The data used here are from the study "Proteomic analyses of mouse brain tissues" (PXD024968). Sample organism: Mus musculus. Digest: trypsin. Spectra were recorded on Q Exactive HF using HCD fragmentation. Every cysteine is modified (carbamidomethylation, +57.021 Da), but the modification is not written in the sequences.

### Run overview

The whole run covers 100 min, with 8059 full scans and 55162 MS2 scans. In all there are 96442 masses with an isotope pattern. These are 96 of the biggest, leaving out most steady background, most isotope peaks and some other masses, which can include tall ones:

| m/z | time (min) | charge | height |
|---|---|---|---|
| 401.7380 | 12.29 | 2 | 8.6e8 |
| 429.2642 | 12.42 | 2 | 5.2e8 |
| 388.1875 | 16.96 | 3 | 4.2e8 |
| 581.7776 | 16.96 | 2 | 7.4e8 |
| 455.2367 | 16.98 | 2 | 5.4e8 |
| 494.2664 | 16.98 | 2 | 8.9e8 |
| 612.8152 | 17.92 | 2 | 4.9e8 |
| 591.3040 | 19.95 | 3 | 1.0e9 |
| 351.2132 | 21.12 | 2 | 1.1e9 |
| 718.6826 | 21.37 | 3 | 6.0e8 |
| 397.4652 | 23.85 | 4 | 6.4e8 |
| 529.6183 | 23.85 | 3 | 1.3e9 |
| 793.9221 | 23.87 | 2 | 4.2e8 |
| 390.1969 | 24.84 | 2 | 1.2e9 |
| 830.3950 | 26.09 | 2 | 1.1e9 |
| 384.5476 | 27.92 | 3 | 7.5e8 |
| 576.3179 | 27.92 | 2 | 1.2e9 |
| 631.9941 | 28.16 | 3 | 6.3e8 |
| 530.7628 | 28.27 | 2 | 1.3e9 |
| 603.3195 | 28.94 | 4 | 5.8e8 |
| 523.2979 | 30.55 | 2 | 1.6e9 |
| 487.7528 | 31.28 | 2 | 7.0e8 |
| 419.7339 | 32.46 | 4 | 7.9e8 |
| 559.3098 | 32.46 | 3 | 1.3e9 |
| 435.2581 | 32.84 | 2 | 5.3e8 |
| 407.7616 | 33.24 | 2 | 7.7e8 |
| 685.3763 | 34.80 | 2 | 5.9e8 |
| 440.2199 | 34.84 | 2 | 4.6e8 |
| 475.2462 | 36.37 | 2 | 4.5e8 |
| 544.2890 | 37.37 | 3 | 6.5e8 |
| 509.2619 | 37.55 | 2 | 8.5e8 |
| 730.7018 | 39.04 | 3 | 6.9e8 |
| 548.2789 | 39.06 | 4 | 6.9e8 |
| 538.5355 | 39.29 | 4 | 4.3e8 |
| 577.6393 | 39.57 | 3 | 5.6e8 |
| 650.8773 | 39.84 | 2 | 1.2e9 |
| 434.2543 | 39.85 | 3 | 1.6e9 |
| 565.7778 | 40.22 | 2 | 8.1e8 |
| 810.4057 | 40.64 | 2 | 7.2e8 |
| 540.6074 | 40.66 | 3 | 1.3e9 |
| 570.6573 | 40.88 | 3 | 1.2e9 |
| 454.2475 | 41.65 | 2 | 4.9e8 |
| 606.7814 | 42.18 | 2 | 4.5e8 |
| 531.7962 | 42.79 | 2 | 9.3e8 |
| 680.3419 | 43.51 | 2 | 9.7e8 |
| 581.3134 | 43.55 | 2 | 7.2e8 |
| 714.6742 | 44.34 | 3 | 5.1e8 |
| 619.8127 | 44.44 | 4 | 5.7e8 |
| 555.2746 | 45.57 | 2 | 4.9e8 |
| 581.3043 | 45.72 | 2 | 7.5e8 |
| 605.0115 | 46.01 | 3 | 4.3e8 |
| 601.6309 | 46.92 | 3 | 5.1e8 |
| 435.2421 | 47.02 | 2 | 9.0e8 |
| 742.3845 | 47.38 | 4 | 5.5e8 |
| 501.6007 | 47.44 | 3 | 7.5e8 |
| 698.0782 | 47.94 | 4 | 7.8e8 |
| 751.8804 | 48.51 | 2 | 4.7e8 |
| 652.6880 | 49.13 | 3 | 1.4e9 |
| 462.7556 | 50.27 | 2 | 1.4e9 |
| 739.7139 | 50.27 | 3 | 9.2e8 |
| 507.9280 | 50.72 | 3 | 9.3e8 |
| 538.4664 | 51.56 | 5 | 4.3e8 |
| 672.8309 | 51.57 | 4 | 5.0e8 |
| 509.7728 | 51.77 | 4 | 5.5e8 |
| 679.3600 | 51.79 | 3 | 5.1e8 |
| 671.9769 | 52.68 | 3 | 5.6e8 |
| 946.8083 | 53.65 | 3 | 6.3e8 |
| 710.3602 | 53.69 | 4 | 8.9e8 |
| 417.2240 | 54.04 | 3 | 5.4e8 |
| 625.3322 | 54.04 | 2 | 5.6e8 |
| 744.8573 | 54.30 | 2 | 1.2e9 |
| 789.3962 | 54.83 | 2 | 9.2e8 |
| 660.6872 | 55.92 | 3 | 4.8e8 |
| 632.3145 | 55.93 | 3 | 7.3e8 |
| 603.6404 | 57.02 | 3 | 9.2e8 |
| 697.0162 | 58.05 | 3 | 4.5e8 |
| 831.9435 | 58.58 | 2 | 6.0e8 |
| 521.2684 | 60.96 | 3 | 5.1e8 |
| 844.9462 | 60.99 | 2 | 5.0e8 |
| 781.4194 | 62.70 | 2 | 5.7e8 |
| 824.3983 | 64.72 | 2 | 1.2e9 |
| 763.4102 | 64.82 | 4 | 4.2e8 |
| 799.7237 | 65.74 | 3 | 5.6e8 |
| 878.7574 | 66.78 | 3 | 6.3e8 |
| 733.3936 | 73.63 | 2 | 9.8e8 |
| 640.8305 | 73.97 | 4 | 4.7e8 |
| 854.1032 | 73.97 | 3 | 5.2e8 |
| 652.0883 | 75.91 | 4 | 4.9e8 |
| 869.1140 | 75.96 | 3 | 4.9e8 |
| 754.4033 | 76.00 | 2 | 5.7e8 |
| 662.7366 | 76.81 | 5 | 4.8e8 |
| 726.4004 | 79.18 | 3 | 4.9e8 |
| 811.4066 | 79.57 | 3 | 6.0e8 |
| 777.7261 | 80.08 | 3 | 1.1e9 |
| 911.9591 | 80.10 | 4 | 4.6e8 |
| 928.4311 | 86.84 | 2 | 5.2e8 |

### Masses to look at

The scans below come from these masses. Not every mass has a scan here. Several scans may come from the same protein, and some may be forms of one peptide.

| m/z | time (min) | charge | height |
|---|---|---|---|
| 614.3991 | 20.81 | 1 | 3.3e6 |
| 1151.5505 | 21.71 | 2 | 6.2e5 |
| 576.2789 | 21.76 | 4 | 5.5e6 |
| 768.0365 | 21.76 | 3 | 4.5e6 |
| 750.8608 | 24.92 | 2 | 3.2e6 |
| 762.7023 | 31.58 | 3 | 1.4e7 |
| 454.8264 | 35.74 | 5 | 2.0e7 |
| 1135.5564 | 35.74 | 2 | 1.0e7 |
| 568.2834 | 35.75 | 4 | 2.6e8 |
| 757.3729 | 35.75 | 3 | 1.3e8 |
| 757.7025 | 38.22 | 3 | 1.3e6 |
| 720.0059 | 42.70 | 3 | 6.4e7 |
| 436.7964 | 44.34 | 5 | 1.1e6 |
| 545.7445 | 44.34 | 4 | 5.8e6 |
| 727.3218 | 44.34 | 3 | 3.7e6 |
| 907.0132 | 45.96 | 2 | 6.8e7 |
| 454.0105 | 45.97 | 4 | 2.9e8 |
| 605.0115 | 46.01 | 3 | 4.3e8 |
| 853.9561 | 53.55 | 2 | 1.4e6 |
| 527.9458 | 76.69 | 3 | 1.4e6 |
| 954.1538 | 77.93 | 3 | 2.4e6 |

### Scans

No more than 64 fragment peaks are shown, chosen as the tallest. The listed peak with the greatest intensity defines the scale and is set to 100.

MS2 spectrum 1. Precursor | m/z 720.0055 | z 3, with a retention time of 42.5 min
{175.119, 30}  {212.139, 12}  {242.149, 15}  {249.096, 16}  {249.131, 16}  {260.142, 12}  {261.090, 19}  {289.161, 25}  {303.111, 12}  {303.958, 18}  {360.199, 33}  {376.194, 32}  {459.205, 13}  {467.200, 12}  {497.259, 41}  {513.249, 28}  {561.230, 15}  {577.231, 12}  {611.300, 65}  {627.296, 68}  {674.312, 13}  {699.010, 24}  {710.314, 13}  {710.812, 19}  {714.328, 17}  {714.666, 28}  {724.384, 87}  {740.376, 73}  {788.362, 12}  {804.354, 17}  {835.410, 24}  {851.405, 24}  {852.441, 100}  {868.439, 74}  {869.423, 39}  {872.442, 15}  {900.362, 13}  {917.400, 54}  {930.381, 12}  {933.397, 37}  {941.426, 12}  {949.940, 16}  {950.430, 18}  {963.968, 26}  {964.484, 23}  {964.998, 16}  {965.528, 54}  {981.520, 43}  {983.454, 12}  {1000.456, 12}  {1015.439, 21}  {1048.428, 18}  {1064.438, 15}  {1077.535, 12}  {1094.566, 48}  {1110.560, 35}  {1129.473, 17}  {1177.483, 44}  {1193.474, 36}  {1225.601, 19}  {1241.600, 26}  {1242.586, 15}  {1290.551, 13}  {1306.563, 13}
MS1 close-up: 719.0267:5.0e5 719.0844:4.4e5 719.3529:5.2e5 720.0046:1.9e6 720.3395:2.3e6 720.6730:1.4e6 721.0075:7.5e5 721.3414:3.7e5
Peak assignments:
mz,ion
175.119,y1+ +R
289.161,y2+ +N
360.199,y3+ +A
497.259,y4+ +H
249.131,y4++
611.300,y5+ +N
724.384,y6+ +L
852.441,y7+ +Q
965.528,y8+ +I
1094.566,y9+ +E
1241.600,y10+ +M(ox)
949.940,y16++
260.142,b2+ +KM
561.230,b5+ +EGD
674.312,b6+ +L
788.362,b7+ +N
917.400,b8+ +E
459.205,b8++
1064.438,b9+ +M(ox)
1193.474,b10+ +E
1306.563,b11+ +I
835.410,y7-NH3+
1077.535,y9-NH3+
941.426,y16-NH3++
1129.473,b10-CH4SO+
714.328,p-NH3+++
242.149,internal IQ
261.090,internal ME
714.666,p-NH3+++ 13C
Peptide: KMEGDLNEM(ox)EIQLNHANR [fair, 70%] / KMEGDLNEMEIQLNHSNR [speculative, 30%]
From: Myosin-4 (Myh4, Q5SX39) (or a close relative), if the peptide is right

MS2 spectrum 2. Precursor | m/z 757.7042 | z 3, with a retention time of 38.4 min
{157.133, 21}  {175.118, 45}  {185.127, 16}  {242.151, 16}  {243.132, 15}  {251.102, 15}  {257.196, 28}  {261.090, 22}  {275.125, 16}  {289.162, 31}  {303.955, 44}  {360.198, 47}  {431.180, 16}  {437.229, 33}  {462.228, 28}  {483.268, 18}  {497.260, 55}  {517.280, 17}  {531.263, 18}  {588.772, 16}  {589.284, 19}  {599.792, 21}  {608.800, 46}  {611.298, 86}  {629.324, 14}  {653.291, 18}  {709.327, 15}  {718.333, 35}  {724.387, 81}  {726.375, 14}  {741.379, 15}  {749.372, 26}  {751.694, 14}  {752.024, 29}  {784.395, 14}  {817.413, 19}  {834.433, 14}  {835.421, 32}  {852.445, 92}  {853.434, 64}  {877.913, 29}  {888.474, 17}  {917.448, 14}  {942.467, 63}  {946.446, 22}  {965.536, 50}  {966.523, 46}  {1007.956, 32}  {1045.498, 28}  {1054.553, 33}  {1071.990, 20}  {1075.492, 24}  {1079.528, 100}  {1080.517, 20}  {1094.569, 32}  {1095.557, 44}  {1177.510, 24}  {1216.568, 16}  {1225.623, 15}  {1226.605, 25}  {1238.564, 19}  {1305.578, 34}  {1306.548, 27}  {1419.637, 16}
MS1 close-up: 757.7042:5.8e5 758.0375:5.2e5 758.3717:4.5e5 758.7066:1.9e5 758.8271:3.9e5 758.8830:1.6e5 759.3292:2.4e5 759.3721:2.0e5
Peak assignments:
mz,ion
175.118,y1+ +R
289.162,y2+ +N
360.198,y3+ +A
497.260,y4+ +H
611.298,y5+ +N
724.387,y6+ +L
852.445,y7+ +Q
965.536,y8+ +I
483.268,y8++
1094.569,y9+ +E
1225.623,y10+ +M
257.196,b2+ +KK
517.280,b4+ +ME
1045.498,b9+
588.772,b10++ +M
1305.578,b11+ +E
653.291,b11++
835.421,y7-NH3+
784.395,b7-H2O+
751.694,p-NH3+++
752.024,p-NH3+++ 13C
Peptide: KKMEGDLNEMEIQLNHANR via the M+1 peak [fair, 75%]
From: Myosin-4 (Myh4, Q5SX39) (or a close relative), if the peptide is right

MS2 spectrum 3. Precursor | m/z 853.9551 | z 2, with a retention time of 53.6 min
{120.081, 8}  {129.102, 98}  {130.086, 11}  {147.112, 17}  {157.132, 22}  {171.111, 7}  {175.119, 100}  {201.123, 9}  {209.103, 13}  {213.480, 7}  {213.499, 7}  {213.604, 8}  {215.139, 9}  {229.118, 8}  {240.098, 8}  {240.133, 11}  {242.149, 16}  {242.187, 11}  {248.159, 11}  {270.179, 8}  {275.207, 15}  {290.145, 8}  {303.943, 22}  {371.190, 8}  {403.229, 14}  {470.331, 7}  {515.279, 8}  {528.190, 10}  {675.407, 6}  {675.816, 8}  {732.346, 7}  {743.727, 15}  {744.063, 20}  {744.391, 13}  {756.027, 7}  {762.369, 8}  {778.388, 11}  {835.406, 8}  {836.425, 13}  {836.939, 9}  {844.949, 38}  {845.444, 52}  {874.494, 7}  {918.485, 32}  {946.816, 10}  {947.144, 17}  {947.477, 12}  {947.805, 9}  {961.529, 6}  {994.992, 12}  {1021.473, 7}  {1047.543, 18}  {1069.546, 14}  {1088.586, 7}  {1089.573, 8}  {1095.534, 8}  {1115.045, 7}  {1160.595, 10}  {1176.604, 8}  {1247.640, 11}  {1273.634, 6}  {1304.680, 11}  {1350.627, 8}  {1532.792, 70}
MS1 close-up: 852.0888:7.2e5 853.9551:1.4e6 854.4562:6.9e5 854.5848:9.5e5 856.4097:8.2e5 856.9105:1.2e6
Peak assignments:
mz,ion
175.119,y1+ +R
290.145,y2+ +D
403.229,y3+ +I
242.149,b2+ +IQ
1304.680,b11+
1532.792,b13+ +ID
844.949,p-H2O++
845.444,p-NH3++
Peptide: IQLELNQVKSEIDR with a sodium ion in place of a proton (+21.982 Da); the site is not settled [speculative, 30%]
From: Myosin-4 (Myh4, Q5SX39) (or a close relative), if the peptide is right

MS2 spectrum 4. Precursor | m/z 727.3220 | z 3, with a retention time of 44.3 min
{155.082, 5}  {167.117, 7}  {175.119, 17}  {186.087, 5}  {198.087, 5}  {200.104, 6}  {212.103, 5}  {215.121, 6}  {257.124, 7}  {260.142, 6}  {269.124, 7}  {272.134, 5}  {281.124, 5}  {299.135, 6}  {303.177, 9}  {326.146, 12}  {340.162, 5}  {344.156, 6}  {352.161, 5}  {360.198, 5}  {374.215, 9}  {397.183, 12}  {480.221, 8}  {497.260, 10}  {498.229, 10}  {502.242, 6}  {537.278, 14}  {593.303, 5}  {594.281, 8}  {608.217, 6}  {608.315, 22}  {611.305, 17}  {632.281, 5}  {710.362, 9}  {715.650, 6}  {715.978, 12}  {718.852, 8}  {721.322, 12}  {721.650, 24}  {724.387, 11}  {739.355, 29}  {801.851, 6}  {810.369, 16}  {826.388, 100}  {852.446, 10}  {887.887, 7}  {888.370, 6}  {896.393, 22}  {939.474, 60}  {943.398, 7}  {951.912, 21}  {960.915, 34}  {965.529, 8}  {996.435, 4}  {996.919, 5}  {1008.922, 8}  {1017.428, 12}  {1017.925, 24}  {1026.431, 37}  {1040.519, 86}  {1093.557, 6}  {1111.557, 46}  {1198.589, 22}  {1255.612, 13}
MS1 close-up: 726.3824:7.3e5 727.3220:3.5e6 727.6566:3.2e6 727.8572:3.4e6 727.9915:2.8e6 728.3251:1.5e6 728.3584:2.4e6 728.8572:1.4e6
Peak assignments:
mz,ion
175.119,y1+ +R
360.198,y3+ +AN
497.260,y4+ +H
611.305,y5+ +N
724.387,y6+ +L
852.446,y7+ +Q
965.529,y8+ +I
632.281,y10++ +ME(ca)
810.369,y13++ +LNE
896.393,y15++ +GD
960.915,y16++ +E
1026.431,y17++ +M
260.142,b2+ +KM
281.124,b5++ +EGD
608.217,b10++
272.134,y2-NH3+
594.281,y5-NH3+
801.851,y13-NH3++
887.887,y15-NH3++
951.912,y16-H2O++
1017.428,y17-H2O++
1017.925,y17-NH3++
721.322,p-H2O+++
721.650,p-NH3+++
Peptide: KMEGDLNEMEIQLNHANR, carrying a calcium ion in place of two protons (+37.947 Da) at an undetermined site [good, 90%]
From: Myosin-4 (Myh4, Q5SX39) (or a close relative)

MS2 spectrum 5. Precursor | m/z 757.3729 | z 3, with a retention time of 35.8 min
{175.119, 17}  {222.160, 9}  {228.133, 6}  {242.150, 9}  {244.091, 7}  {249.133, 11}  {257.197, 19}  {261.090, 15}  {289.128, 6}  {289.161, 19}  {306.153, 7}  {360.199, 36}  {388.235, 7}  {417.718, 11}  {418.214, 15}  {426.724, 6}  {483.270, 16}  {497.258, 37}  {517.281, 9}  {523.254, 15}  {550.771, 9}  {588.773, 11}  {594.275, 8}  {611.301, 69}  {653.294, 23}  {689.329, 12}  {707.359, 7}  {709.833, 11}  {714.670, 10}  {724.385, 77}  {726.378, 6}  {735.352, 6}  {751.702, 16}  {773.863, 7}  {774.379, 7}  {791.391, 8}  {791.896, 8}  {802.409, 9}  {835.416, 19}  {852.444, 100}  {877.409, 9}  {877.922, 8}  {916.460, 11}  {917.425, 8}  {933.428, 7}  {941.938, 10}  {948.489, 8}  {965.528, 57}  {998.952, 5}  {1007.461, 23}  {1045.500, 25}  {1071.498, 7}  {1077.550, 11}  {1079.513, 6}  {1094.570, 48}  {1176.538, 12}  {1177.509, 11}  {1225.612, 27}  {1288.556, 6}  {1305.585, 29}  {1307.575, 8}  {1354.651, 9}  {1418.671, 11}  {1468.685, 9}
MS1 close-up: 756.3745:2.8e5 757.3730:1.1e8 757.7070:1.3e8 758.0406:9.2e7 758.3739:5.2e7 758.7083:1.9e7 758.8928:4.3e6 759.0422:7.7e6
Compared with scan 4, this peptide measures about 90.15 Da heavier. Shared peaks include that scan's y1+, y3+, y4+, y5+, y6+, y7+ and y8+. Shifted by that mass, divided by the ion's charge: that scan's b10++ to 653.294 (b11++ here), y17++ to 1071.498 (y18++ here).
Peak assignments:
mz,ion
175.119,y1+ +R
289.161,y2+ +N
360.199,y3+ +A
497.258,y4+ +H
249.133,y4++
611.301,y5+ +N
306.153,y5++
724.385,y6+ +L
852.444,y7+ +Q
426.724,y7++
965.528,y8+ +I
483.270,y8++
1094.570,y9+ +E
1225.612,y10+ +M
1354.651,y11+ +E
1468.685,y12+ +N
791.391,y13++ +L
877.409,y15++ +GD
941.938,y16++ +E
1007.461,y17++ +M
1071.498,y18++ +K
714.670,y18+++
257.197,b2+ +KK
388.235,b3+ +M
517.281,b4+ +E
689.329,b6+ +GD
802.409,b7+ +L
916.460,b8+ +N
1045.500,b9+ +E
523.254,b9++
1176.538,b10+ +M
588.773,b10++
1305.585,b11+ +E
653.294,b11++
1418.671,b12+ +I
709.833,b12++
773.863,b13++ +Q
594.275,y5-NH3+
707.359,y6-NH3+
835.416,y7-NH3+
418.214,y7-NH3++
1077.550,y9-NH3+
933.428,y16-NH3++
998.952,y17-NH3++
1288.556,b11-NH3+
751.702,p-NH3+++
228.133,internal LN
242.150,internal IQ
244.091,internal NE
261.090,internal ME
791.896,y13++ 13C
Peptide: KKMEGDLNEMEIQLNHANR [firm, 99%]
From: Myosin-4 (Myh4, Q5SX39) (or a close relative)

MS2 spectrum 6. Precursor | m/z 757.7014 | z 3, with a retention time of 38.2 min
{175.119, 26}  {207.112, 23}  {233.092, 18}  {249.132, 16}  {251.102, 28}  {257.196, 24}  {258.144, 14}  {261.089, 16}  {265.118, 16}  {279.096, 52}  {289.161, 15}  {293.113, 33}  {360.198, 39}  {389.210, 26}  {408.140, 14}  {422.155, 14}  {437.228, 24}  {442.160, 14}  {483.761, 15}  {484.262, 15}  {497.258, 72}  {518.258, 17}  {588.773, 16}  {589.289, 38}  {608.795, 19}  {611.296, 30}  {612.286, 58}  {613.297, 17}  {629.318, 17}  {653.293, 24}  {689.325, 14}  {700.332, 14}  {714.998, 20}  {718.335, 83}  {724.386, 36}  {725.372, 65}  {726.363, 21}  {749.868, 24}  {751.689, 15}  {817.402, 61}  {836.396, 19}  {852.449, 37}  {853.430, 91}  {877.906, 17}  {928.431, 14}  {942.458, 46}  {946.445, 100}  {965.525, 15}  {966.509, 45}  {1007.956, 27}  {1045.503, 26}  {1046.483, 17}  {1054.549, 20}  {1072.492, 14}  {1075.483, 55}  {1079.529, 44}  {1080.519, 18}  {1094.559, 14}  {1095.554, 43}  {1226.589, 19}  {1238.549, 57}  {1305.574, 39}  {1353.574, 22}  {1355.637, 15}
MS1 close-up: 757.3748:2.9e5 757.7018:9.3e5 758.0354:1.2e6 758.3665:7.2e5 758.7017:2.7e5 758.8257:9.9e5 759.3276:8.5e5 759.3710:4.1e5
Against scan 5, this peptide measures about 0.99 Da heavier. Shared peaks include that scan's b10++, b11+, b11++, y1+, y2+, y3+, y4+ and y4++. Shifted by that mass, divided by the ion's charge: scan 5's y5+ to 612.286, y6+ to 725.372, y7+ to 853.430, y8+ to 966.509, y8++ to 483.761.
Peak assignments:
mz,ion
175.119,y1+ +R
289.161,y2+ +N
360.198,y3+ +A
497.258,y4+ +H
249.132,y4++
612.286,y5+ +N(deam)
725.372,y6+ +L
853.430,y7+ +Q
966.509,y8+ +I
483.761,y8++
1095.554,y9+ +E
1226.589,y10+ +M
1355.637,y11+ +E
877.906,y15++
1007.956,y17++ +ME
714.998,y18+++ +K
257.196,b2+ +KK
689.325,b6+
1045.503,b9+ +LNE
588.773,b10++ +M
1305.574,b11+ +E
653.293,b11++
836.396,y7-NH3+
751.689,p-H2O+++
484.262,y8++ 13C
Peptide: KKMEGDLNEMEIQLN(deam)HANR [firm, 98%]
From: Myosin-4 (Myh4, Q5SX39) (or a close relative)

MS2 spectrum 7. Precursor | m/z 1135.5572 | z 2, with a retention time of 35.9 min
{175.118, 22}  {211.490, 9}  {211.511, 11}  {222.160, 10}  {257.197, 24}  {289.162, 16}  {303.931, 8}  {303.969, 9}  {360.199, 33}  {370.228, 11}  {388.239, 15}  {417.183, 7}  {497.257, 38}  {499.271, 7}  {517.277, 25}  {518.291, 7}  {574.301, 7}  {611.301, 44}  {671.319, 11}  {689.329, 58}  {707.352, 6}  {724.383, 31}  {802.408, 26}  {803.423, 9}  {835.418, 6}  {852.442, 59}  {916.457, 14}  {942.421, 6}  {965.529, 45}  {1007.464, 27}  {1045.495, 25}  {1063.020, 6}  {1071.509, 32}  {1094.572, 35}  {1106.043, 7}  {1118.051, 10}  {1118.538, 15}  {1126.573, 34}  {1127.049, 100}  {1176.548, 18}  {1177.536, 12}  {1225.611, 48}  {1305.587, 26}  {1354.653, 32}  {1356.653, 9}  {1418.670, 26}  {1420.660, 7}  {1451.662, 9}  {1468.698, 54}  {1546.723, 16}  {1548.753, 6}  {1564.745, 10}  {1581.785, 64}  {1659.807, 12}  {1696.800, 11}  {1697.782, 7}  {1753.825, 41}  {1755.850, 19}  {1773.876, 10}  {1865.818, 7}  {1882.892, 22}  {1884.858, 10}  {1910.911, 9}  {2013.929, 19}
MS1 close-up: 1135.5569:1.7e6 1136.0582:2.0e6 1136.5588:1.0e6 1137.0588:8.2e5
The same neutral mass as scan 5, at another charge and at about the same time. Recurring here: scan 5's y7+, y8+, y9+, y10+, y11+, y12+, y17++ and y18++.
Peak assignments:
mz,ion
175.118,y1+ +R
289.162,y2+ +N
360.199,y3+ +A
497.257,y4+ +H
611.301,y5+ +N
724.383,y6+ +L
852.442,y7+ +Q
965.529,y8+ +I
1094.572,y9+ +E
1225.611,y10+ +M
1354.653,y11+ +E
1468.698,y12+ +N
1581.785,y13+ +L
1696.800,y14+ +D
1753.825,y15+ +G
1882.892,y16+ +E
2013.929,y17+ +M
1007.464,y17++
1071.509,y18++ +K
257.197,b2+ +KK
388.239,b3+ +M
517.277,b4+ +E
574.301,b5+ +G
689.329,b6+ +D
802.408,b7+ +L
916.457,b8+ +N
1045.495,b9+ +E
1176.548,b10+ +M
1305.587,b11+ +E
1418.670,b12+ +I
1546.723,b13+ +Q
1659.807,b14+ +L
1910.911,b16+ +NH
707.352,y6-NH3+
835.418,y7-NH3+
1451.662,y12-NH3+
1564.745,y13-NH3+
370.228,b3-H2O+
499.271,b4-H2O+
671.319,b6-H2O+
1755.850,b15-H2O+
1127.049,p-NH3++
Peptide: KKMEGDLNEMEIQLNHANR [firm, 99%]
From: Myosin-4 (Myh4, Q5SX39) (or a close relative)

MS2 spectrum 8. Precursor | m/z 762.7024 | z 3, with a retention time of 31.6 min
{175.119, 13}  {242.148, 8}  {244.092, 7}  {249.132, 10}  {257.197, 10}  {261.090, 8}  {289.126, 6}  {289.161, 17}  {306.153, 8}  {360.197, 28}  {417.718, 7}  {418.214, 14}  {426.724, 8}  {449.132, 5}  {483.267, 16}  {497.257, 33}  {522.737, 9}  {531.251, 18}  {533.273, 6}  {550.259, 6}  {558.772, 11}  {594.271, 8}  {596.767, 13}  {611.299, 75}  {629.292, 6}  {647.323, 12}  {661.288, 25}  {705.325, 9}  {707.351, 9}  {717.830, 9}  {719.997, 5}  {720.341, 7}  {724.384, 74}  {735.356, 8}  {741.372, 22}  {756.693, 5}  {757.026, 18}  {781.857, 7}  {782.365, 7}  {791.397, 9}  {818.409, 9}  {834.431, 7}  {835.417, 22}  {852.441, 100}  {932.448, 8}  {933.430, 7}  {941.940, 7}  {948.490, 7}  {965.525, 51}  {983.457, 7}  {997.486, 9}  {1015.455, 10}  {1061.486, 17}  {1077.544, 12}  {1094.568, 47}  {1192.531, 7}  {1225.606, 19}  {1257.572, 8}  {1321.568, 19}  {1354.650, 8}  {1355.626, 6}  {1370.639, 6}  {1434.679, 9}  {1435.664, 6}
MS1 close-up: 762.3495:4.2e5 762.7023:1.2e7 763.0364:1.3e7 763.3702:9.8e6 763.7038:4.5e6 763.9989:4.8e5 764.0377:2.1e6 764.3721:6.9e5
Relative to scan 7, this peptide measures about 15.99 Da heavier. Recurring here: scan 7's y4+, y5+, y6+, y7+, y8+, y9+, y10+ and y11+. Moved by the same mass: scan 7's b4+ to 533.273, b6+ to 705.325, b7+ to 818.409, b8+ to 932.448, b9+ to 1061.486.
Peak assignments:
mz,ion
175.119,y1+ +R
289.161,y2+ +N
360.197,y3+ +A
497.257,y4+ +H
249.132,y4++
611.299,y5+ +N
306.153,y5++
724.384,y6+ +L
852.441,y7+ +Q
426.724,y7++
965.525,y8+ +I
483.267,y8++
1094.568,y9+ +E
1225.606,y10+ +M
1354.650,y11+ +E
791.397,y13++ +LN
941.940,y16++ +EGD
1015.455,y17++ +M(ox)
257.197,b2+ +KK
533.273,b4+ +M(ox)E
705.325,b6+ +GD
818.409,b7+ +L
932.448,b8+ +N
1061.486,b9+ +E
531.251,b9++
1192.531,b10+ +M
596.767,b10++
1321.568,b11+ +E
661.288,b11++
717.830,b12++ +I
781.857,b13++ +Q
594.271,y5-NH3+
707.351,y6-NH3+
835.417,y7-NH3+
418.214,y7-NH3++
948.490,y8-NH3+
1077.544,y9-NH3+
933.430,y16-NH3++
983.457,y17-CH4SO++
997.486,b9-CH4SO+
522.737,b9-NH3++
1257.572,b11-CH4SO+
741.372,p-CH4SO+++
756.693,p-H2O+++
757.026,p-NH3+++
242.148,internal IQ
244.092,internal NE
261.090,internal EM
449.132,internal M(ox)EGD
782.365,b13++ 13C
Peptide: KKM(ox)EGDLNEMEIQLNHANR [firm, 99%]
From: Myosin-4 (Myh4, Q5SX39) (or a close relative)

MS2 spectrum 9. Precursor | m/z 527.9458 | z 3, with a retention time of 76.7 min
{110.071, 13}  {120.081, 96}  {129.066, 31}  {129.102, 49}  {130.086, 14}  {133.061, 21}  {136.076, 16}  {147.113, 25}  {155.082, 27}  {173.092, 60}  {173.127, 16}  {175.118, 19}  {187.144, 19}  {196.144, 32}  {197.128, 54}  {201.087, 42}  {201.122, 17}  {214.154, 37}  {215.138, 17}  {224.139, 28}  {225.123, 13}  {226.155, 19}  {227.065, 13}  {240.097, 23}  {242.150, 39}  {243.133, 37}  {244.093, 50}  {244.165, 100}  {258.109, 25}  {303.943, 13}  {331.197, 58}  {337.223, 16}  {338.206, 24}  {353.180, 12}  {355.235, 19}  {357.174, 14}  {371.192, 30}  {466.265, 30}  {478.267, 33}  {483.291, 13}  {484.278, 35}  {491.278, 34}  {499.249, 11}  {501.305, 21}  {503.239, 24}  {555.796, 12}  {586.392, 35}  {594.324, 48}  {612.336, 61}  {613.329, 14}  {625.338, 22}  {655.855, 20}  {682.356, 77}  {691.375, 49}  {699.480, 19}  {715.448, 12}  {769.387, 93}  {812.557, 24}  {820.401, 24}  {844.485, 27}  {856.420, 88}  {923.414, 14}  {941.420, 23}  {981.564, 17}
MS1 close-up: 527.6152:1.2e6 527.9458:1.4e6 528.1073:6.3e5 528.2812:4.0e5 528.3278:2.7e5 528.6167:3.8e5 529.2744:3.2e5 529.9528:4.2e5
Peak assignments:
mz,ion
175.118,y1+ +R
586.392,y5+
715.448,y6+ +E
844.485,y7+ +E
491.278,y8++ +H
555.796,y9++ +E
612.336,y10++ +L
655.855,y11++ +S
691.375,y12++ +A
201.087,b2+ +AE
173.092,a2+
110.071,immonium H
Peptide: AEASLEHEEGKILR [firm, 99%]
From: Myosin-4 (Myh4, Q5SX39) (or a close relative)
Probable second peptide in the scan: QIIEQLSSGFFSPK [z=3] - y1+ 147.113, b2+ 242.150, y2+ 244.165, y3+ 331.197, b3+ 355.235, y4+ 478.267, b4+ 484.278, y6+ 682.356, y7+ 769.387, y8+ 856.420

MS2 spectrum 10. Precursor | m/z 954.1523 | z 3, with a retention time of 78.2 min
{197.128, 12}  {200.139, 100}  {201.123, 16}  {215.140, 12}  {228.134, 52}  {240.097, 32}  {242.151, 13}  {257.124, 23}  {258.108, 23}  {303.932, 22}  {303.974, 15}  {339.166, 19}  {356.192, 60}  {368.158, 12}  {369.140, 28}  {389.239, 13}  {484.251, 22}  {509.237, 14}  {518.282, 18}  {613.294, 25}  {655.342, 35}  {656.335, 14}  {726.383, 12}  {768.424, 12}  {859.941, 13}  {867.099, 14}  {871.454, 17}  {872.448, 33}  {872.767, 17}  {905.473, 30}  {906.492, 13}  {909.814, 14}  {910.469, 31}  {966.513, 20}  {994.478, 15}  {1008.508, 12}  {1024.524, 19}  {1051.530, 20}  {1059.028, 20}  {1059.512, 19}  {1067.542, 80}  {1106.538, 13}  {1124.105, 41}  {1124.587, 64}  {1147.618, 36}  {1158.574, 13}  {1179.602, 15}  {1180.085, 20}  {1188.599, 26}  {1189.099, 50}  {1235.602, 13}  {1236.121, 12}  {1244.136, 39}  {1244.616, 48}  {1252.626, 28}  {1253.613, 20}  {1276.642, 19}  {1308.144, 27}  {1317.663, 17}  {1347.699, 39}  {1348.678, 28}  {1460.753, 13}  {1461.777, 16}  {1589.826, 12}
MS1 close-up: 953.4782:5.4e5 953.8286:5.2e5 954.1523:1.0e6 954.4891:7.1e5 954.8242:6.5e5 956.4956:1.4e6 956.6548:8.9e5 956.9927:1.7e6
Peak assignments:
mz,ion
389.239,y3+ +LEK
518.282,y4+ +E
655.342,y5+ +H
768.424,y6+ +I
1147.618,y10+
1347.699,y12+ +AE
966.513,y17++
1067.542,y19++ +SD
1188.599,y21++ +EI
1252.626,y22++ +Q
228.134,b2+ +NL
356.192,b3+ +Q
484.251,b4+ +Q
613.294,b5+ +E
726.383,b6+ +I
1236.121,b22++
1059.028,y19-NH3++
1179.602,y21-H2O++
1180.085,y21-NH3++
1308.144,y23-NH3++
339.166,b3-NH3+
1253.613,b11-H2O+
200.139,a2+
197.128,internal LT-H2O
201.123,internal IS
215.140,internal LT
240.097,internal QE-H2O
242.151,internal LQ
257.124,internal QQ
258.108,internal QE
509.237,internal HELE
1189.099,y21++ 13C
Peptide: NLQQEISDLTEQIAEGGKHIHELEK via the M+1 peak [fair, 65%] / NLQQEISDLTEQ(deam)IAEGGKHIHELEK [speculative, 20%]
From: Myosin-4 (Myh4, Q5SX39) (or a close relative)

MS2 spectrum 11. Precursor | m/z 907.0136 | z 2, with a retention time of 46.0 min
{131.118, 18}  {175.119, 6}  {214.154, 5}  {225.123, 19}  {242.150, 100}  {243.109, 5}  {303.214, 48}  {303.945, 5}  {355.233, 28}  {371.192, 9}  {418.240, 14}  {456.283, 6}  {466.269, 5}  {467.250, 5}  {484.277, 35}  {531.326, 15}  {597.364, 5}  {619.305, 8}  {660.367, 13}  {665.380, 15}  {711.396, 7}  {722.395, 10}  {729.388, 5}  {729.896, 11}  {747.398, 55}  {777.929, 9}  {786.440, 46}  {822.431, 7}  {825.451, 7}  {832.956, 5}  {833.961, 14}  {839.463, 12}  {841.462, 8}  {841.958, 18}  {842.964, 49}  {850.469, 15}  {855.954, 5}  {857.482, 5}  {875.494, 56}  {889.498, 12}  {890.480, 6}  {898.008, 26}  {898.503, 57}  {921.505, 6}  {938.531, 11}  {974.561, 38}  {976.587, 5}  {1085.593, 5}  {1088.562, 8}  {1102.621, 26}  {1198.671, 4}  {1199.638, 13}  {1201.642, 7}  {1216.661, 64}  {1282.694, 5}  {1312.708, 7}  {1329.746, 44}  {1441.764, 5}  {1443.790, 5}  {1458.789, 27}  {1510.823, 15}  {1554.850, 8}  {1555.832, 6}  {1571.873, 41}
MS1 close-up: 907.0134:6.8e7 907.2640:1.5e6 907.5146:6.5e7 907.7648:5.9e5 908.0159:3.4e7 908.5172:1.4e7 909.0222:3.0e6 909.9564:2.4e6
Peak assignments:
mz,ion
303.214,y2+ +RK
418.240,y3+ +D
531.326,y4+ +I
660.367,y5+ +E
747.398,y6+ +S
875.494,y7+ +K
974.561,y8+ +V
1102.621,y9+ +Q
1216.661,y10+ +N
1329.746,y11+ +L
665.380,y11++
1458.789,y12+ +E
729.896,y12++
1571.873,y13+ +L
786.440,y13++
850.469,y14++ +Q
242.150,b2+ +IQ
355.233,b3+ +L
484.277,b4+ +E
597.364,b5+ +L
711.396,b6+ +N
839.463,b7+ +Q
938.531,b8+ +V
1282.694,b11+ +KSE
833.961,b14++ +IDR
729.388,y6-H2O+
857.482,y7-H2O+
1085.593,y9-NH3+
1199.638,y10-NH3+
1312.708,y11-NH3+
1441.764,y12-NH3+
1554.850,y13-NH3+
777.929,y13-NH3++
841.462,y14-H2O++
841.958,y14-NH3++
225.123,b2-NH3+
466.269,b4-H2O+
467.250,b4-NH3+
822.431,b7-NH3+
921.505,b8-NH3+
825.451,b14-NH3++
214.154,a2+
456.283,a4+
898.008,p-H2O++
898.503,p-NH3++
243.109,internal NQ
371.192,internal QLE
Peptide: IQLELNQVKSEIDRK [firm, 99%]
From: Myosin-4 (Myh4, Q5SX39) (or a close relative)

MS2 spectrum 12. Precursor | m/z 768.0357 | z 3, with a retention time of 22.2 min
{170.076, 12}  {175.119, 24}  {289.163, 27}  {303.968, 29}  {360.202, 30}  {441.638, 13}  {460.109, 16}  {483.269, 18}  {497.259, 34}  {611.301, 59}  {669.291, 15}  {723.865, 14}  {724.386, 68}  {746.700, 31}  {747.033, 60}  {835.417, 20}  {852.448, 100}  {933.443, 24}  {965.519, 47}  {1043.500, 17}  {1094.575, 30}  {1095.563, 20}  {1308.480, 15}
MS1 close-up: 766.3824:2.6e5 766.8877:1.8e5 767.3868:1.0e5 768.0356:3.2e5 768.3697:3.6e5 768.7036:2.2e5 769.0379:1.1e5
Relative to scan 8, this peptide measures about 16.00 Da heavier. Shared peaks include that scan's y2+, y3+, y4+, y5+, y6+, y7+, y8++ and y9+. Moved by the same mass, divided by the ion's charge: scan 8's b11++ to 669.291.
Peak assignments:
mz,ion
175.119,y1+ +R
289.163,y2+ +N
360.202,y3+ +A
497.259,y4+ +H
611.301,y5+ +N
724.386,y6+ +L
852.448,y7+ +Q
483.269,y8++ +I
1094.575,y9+ +E
669.291,b11++
835.417,y7-NH3+
746.700,p-CH4SO+++
747.033,p-CH4SO+++ 13C
Peptide: KKM(ox)EGDLNEM(ox)EIQLNHANR [firm, 99%]
From: Myosin-4 (Myh4, Q5SX39) (or a close relative)

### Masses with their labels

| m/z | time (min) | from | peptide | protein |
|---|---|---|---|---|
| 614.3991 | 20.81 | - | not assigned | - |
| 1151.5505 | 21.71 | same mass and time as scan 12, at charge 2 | KKM(ox)EGDLNEM(ox)EIQLNHANR | Myh4 (or a close relative) |
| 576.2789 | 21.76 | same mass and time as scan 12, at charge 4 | KKM(ox)EGDLNEM(ox)EIQLNHANR | Myh4 (or a close relative) |
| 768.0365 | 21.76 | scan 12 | KKM(ox)EGDLNEM(ox)EIQLNHANR | Myh4 (or a close relative) |
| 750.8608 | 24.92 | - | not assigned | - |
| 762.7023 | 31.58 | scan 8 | KKM(ox)EGDLNEMEIQLNHANR | Myh4 (or a close relative) |
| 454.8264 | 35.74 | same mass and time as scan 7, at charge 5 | KKMEGDLNEMEIQLNHANR | Myh4 (or a close relative) |
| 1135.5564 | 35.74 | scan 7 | KKMEGDLNEMEIQLNHANR | Myh4 (or a close relative) |
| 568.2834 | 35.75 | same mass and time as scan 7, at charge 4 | KKMEGDLNEMEIQLNHANR | Myh4 (or a close relative) |
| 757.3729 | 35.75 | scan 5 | KKMEGDLNEMEIQLNHANR | Myh4 (or a close relative) |
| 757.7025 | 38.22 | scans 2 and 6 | KKMEGDLNEMEIQLN(deam)HANR | Myh4 (or a close relative) |
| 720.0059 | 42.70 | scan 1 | KMEGDLNEM(ox)EIQLNHANR (uncertain) | Myh4 (or a close relative), if the peptide is right |
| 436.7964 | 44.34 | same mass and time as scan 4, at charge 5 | KMEGDLNEMEIQLNHANR with a calcium ion in place of two protons (+37.947 Da); the site is not settled | Myh4 (or a close relative) |
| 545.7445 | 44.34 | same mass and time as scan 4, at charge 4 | KMEGDLNEMEIQLNHANR with a calcium ion in place of two protons (+37.947 Da) (unlocalised) | Myh4 (or a close relative) |
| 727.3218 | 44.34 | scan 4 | KMEGDLNEMEIQLNHANR with a calcium ion in place of two protons (+37.947 Da) (unlocalised) | Myh4 (or a close relative) |
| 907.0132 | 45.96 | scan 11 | IQLELNQVKSEIDRK | Myh4 (or a close relative) |
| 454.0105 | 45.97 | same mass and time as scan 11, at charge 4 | IQLELNQVKSEIDRK | Myh4 (or a close relative) |
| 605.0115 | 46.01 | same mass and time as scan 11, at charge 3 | IQLELNQVKSEIDRK | Myh4 (or a close relative) |
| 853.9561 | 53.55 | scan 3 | IQLELNQVKSEIDR plus a sodium ion in place of a proton (+21.982 Da), site not determined (only a guess) | Myh4 (or a close relative), if the peptide is right |
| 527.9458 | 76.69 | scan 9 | AEASLEHEEGKILR | Myh4 (or a close relative) |
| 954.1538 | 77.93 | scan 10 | NLQQEISDLTEQIAEGGKHIHELEK via the M+1 peak (uncertain) | Myh4 (or a close relative) |

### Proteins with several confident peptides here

- Scans 4, 5, 6, 7, 8, 9, 10, 11 and 12: 5 peptides of Myosin-4 (Myh4, Q5SX39). These scans cover residues 1508-1532, 1551-1579 and 1620-1638 of its 1939 residues. Each could also come from a close relative. Scans 1, 2 and 3 may belong here too.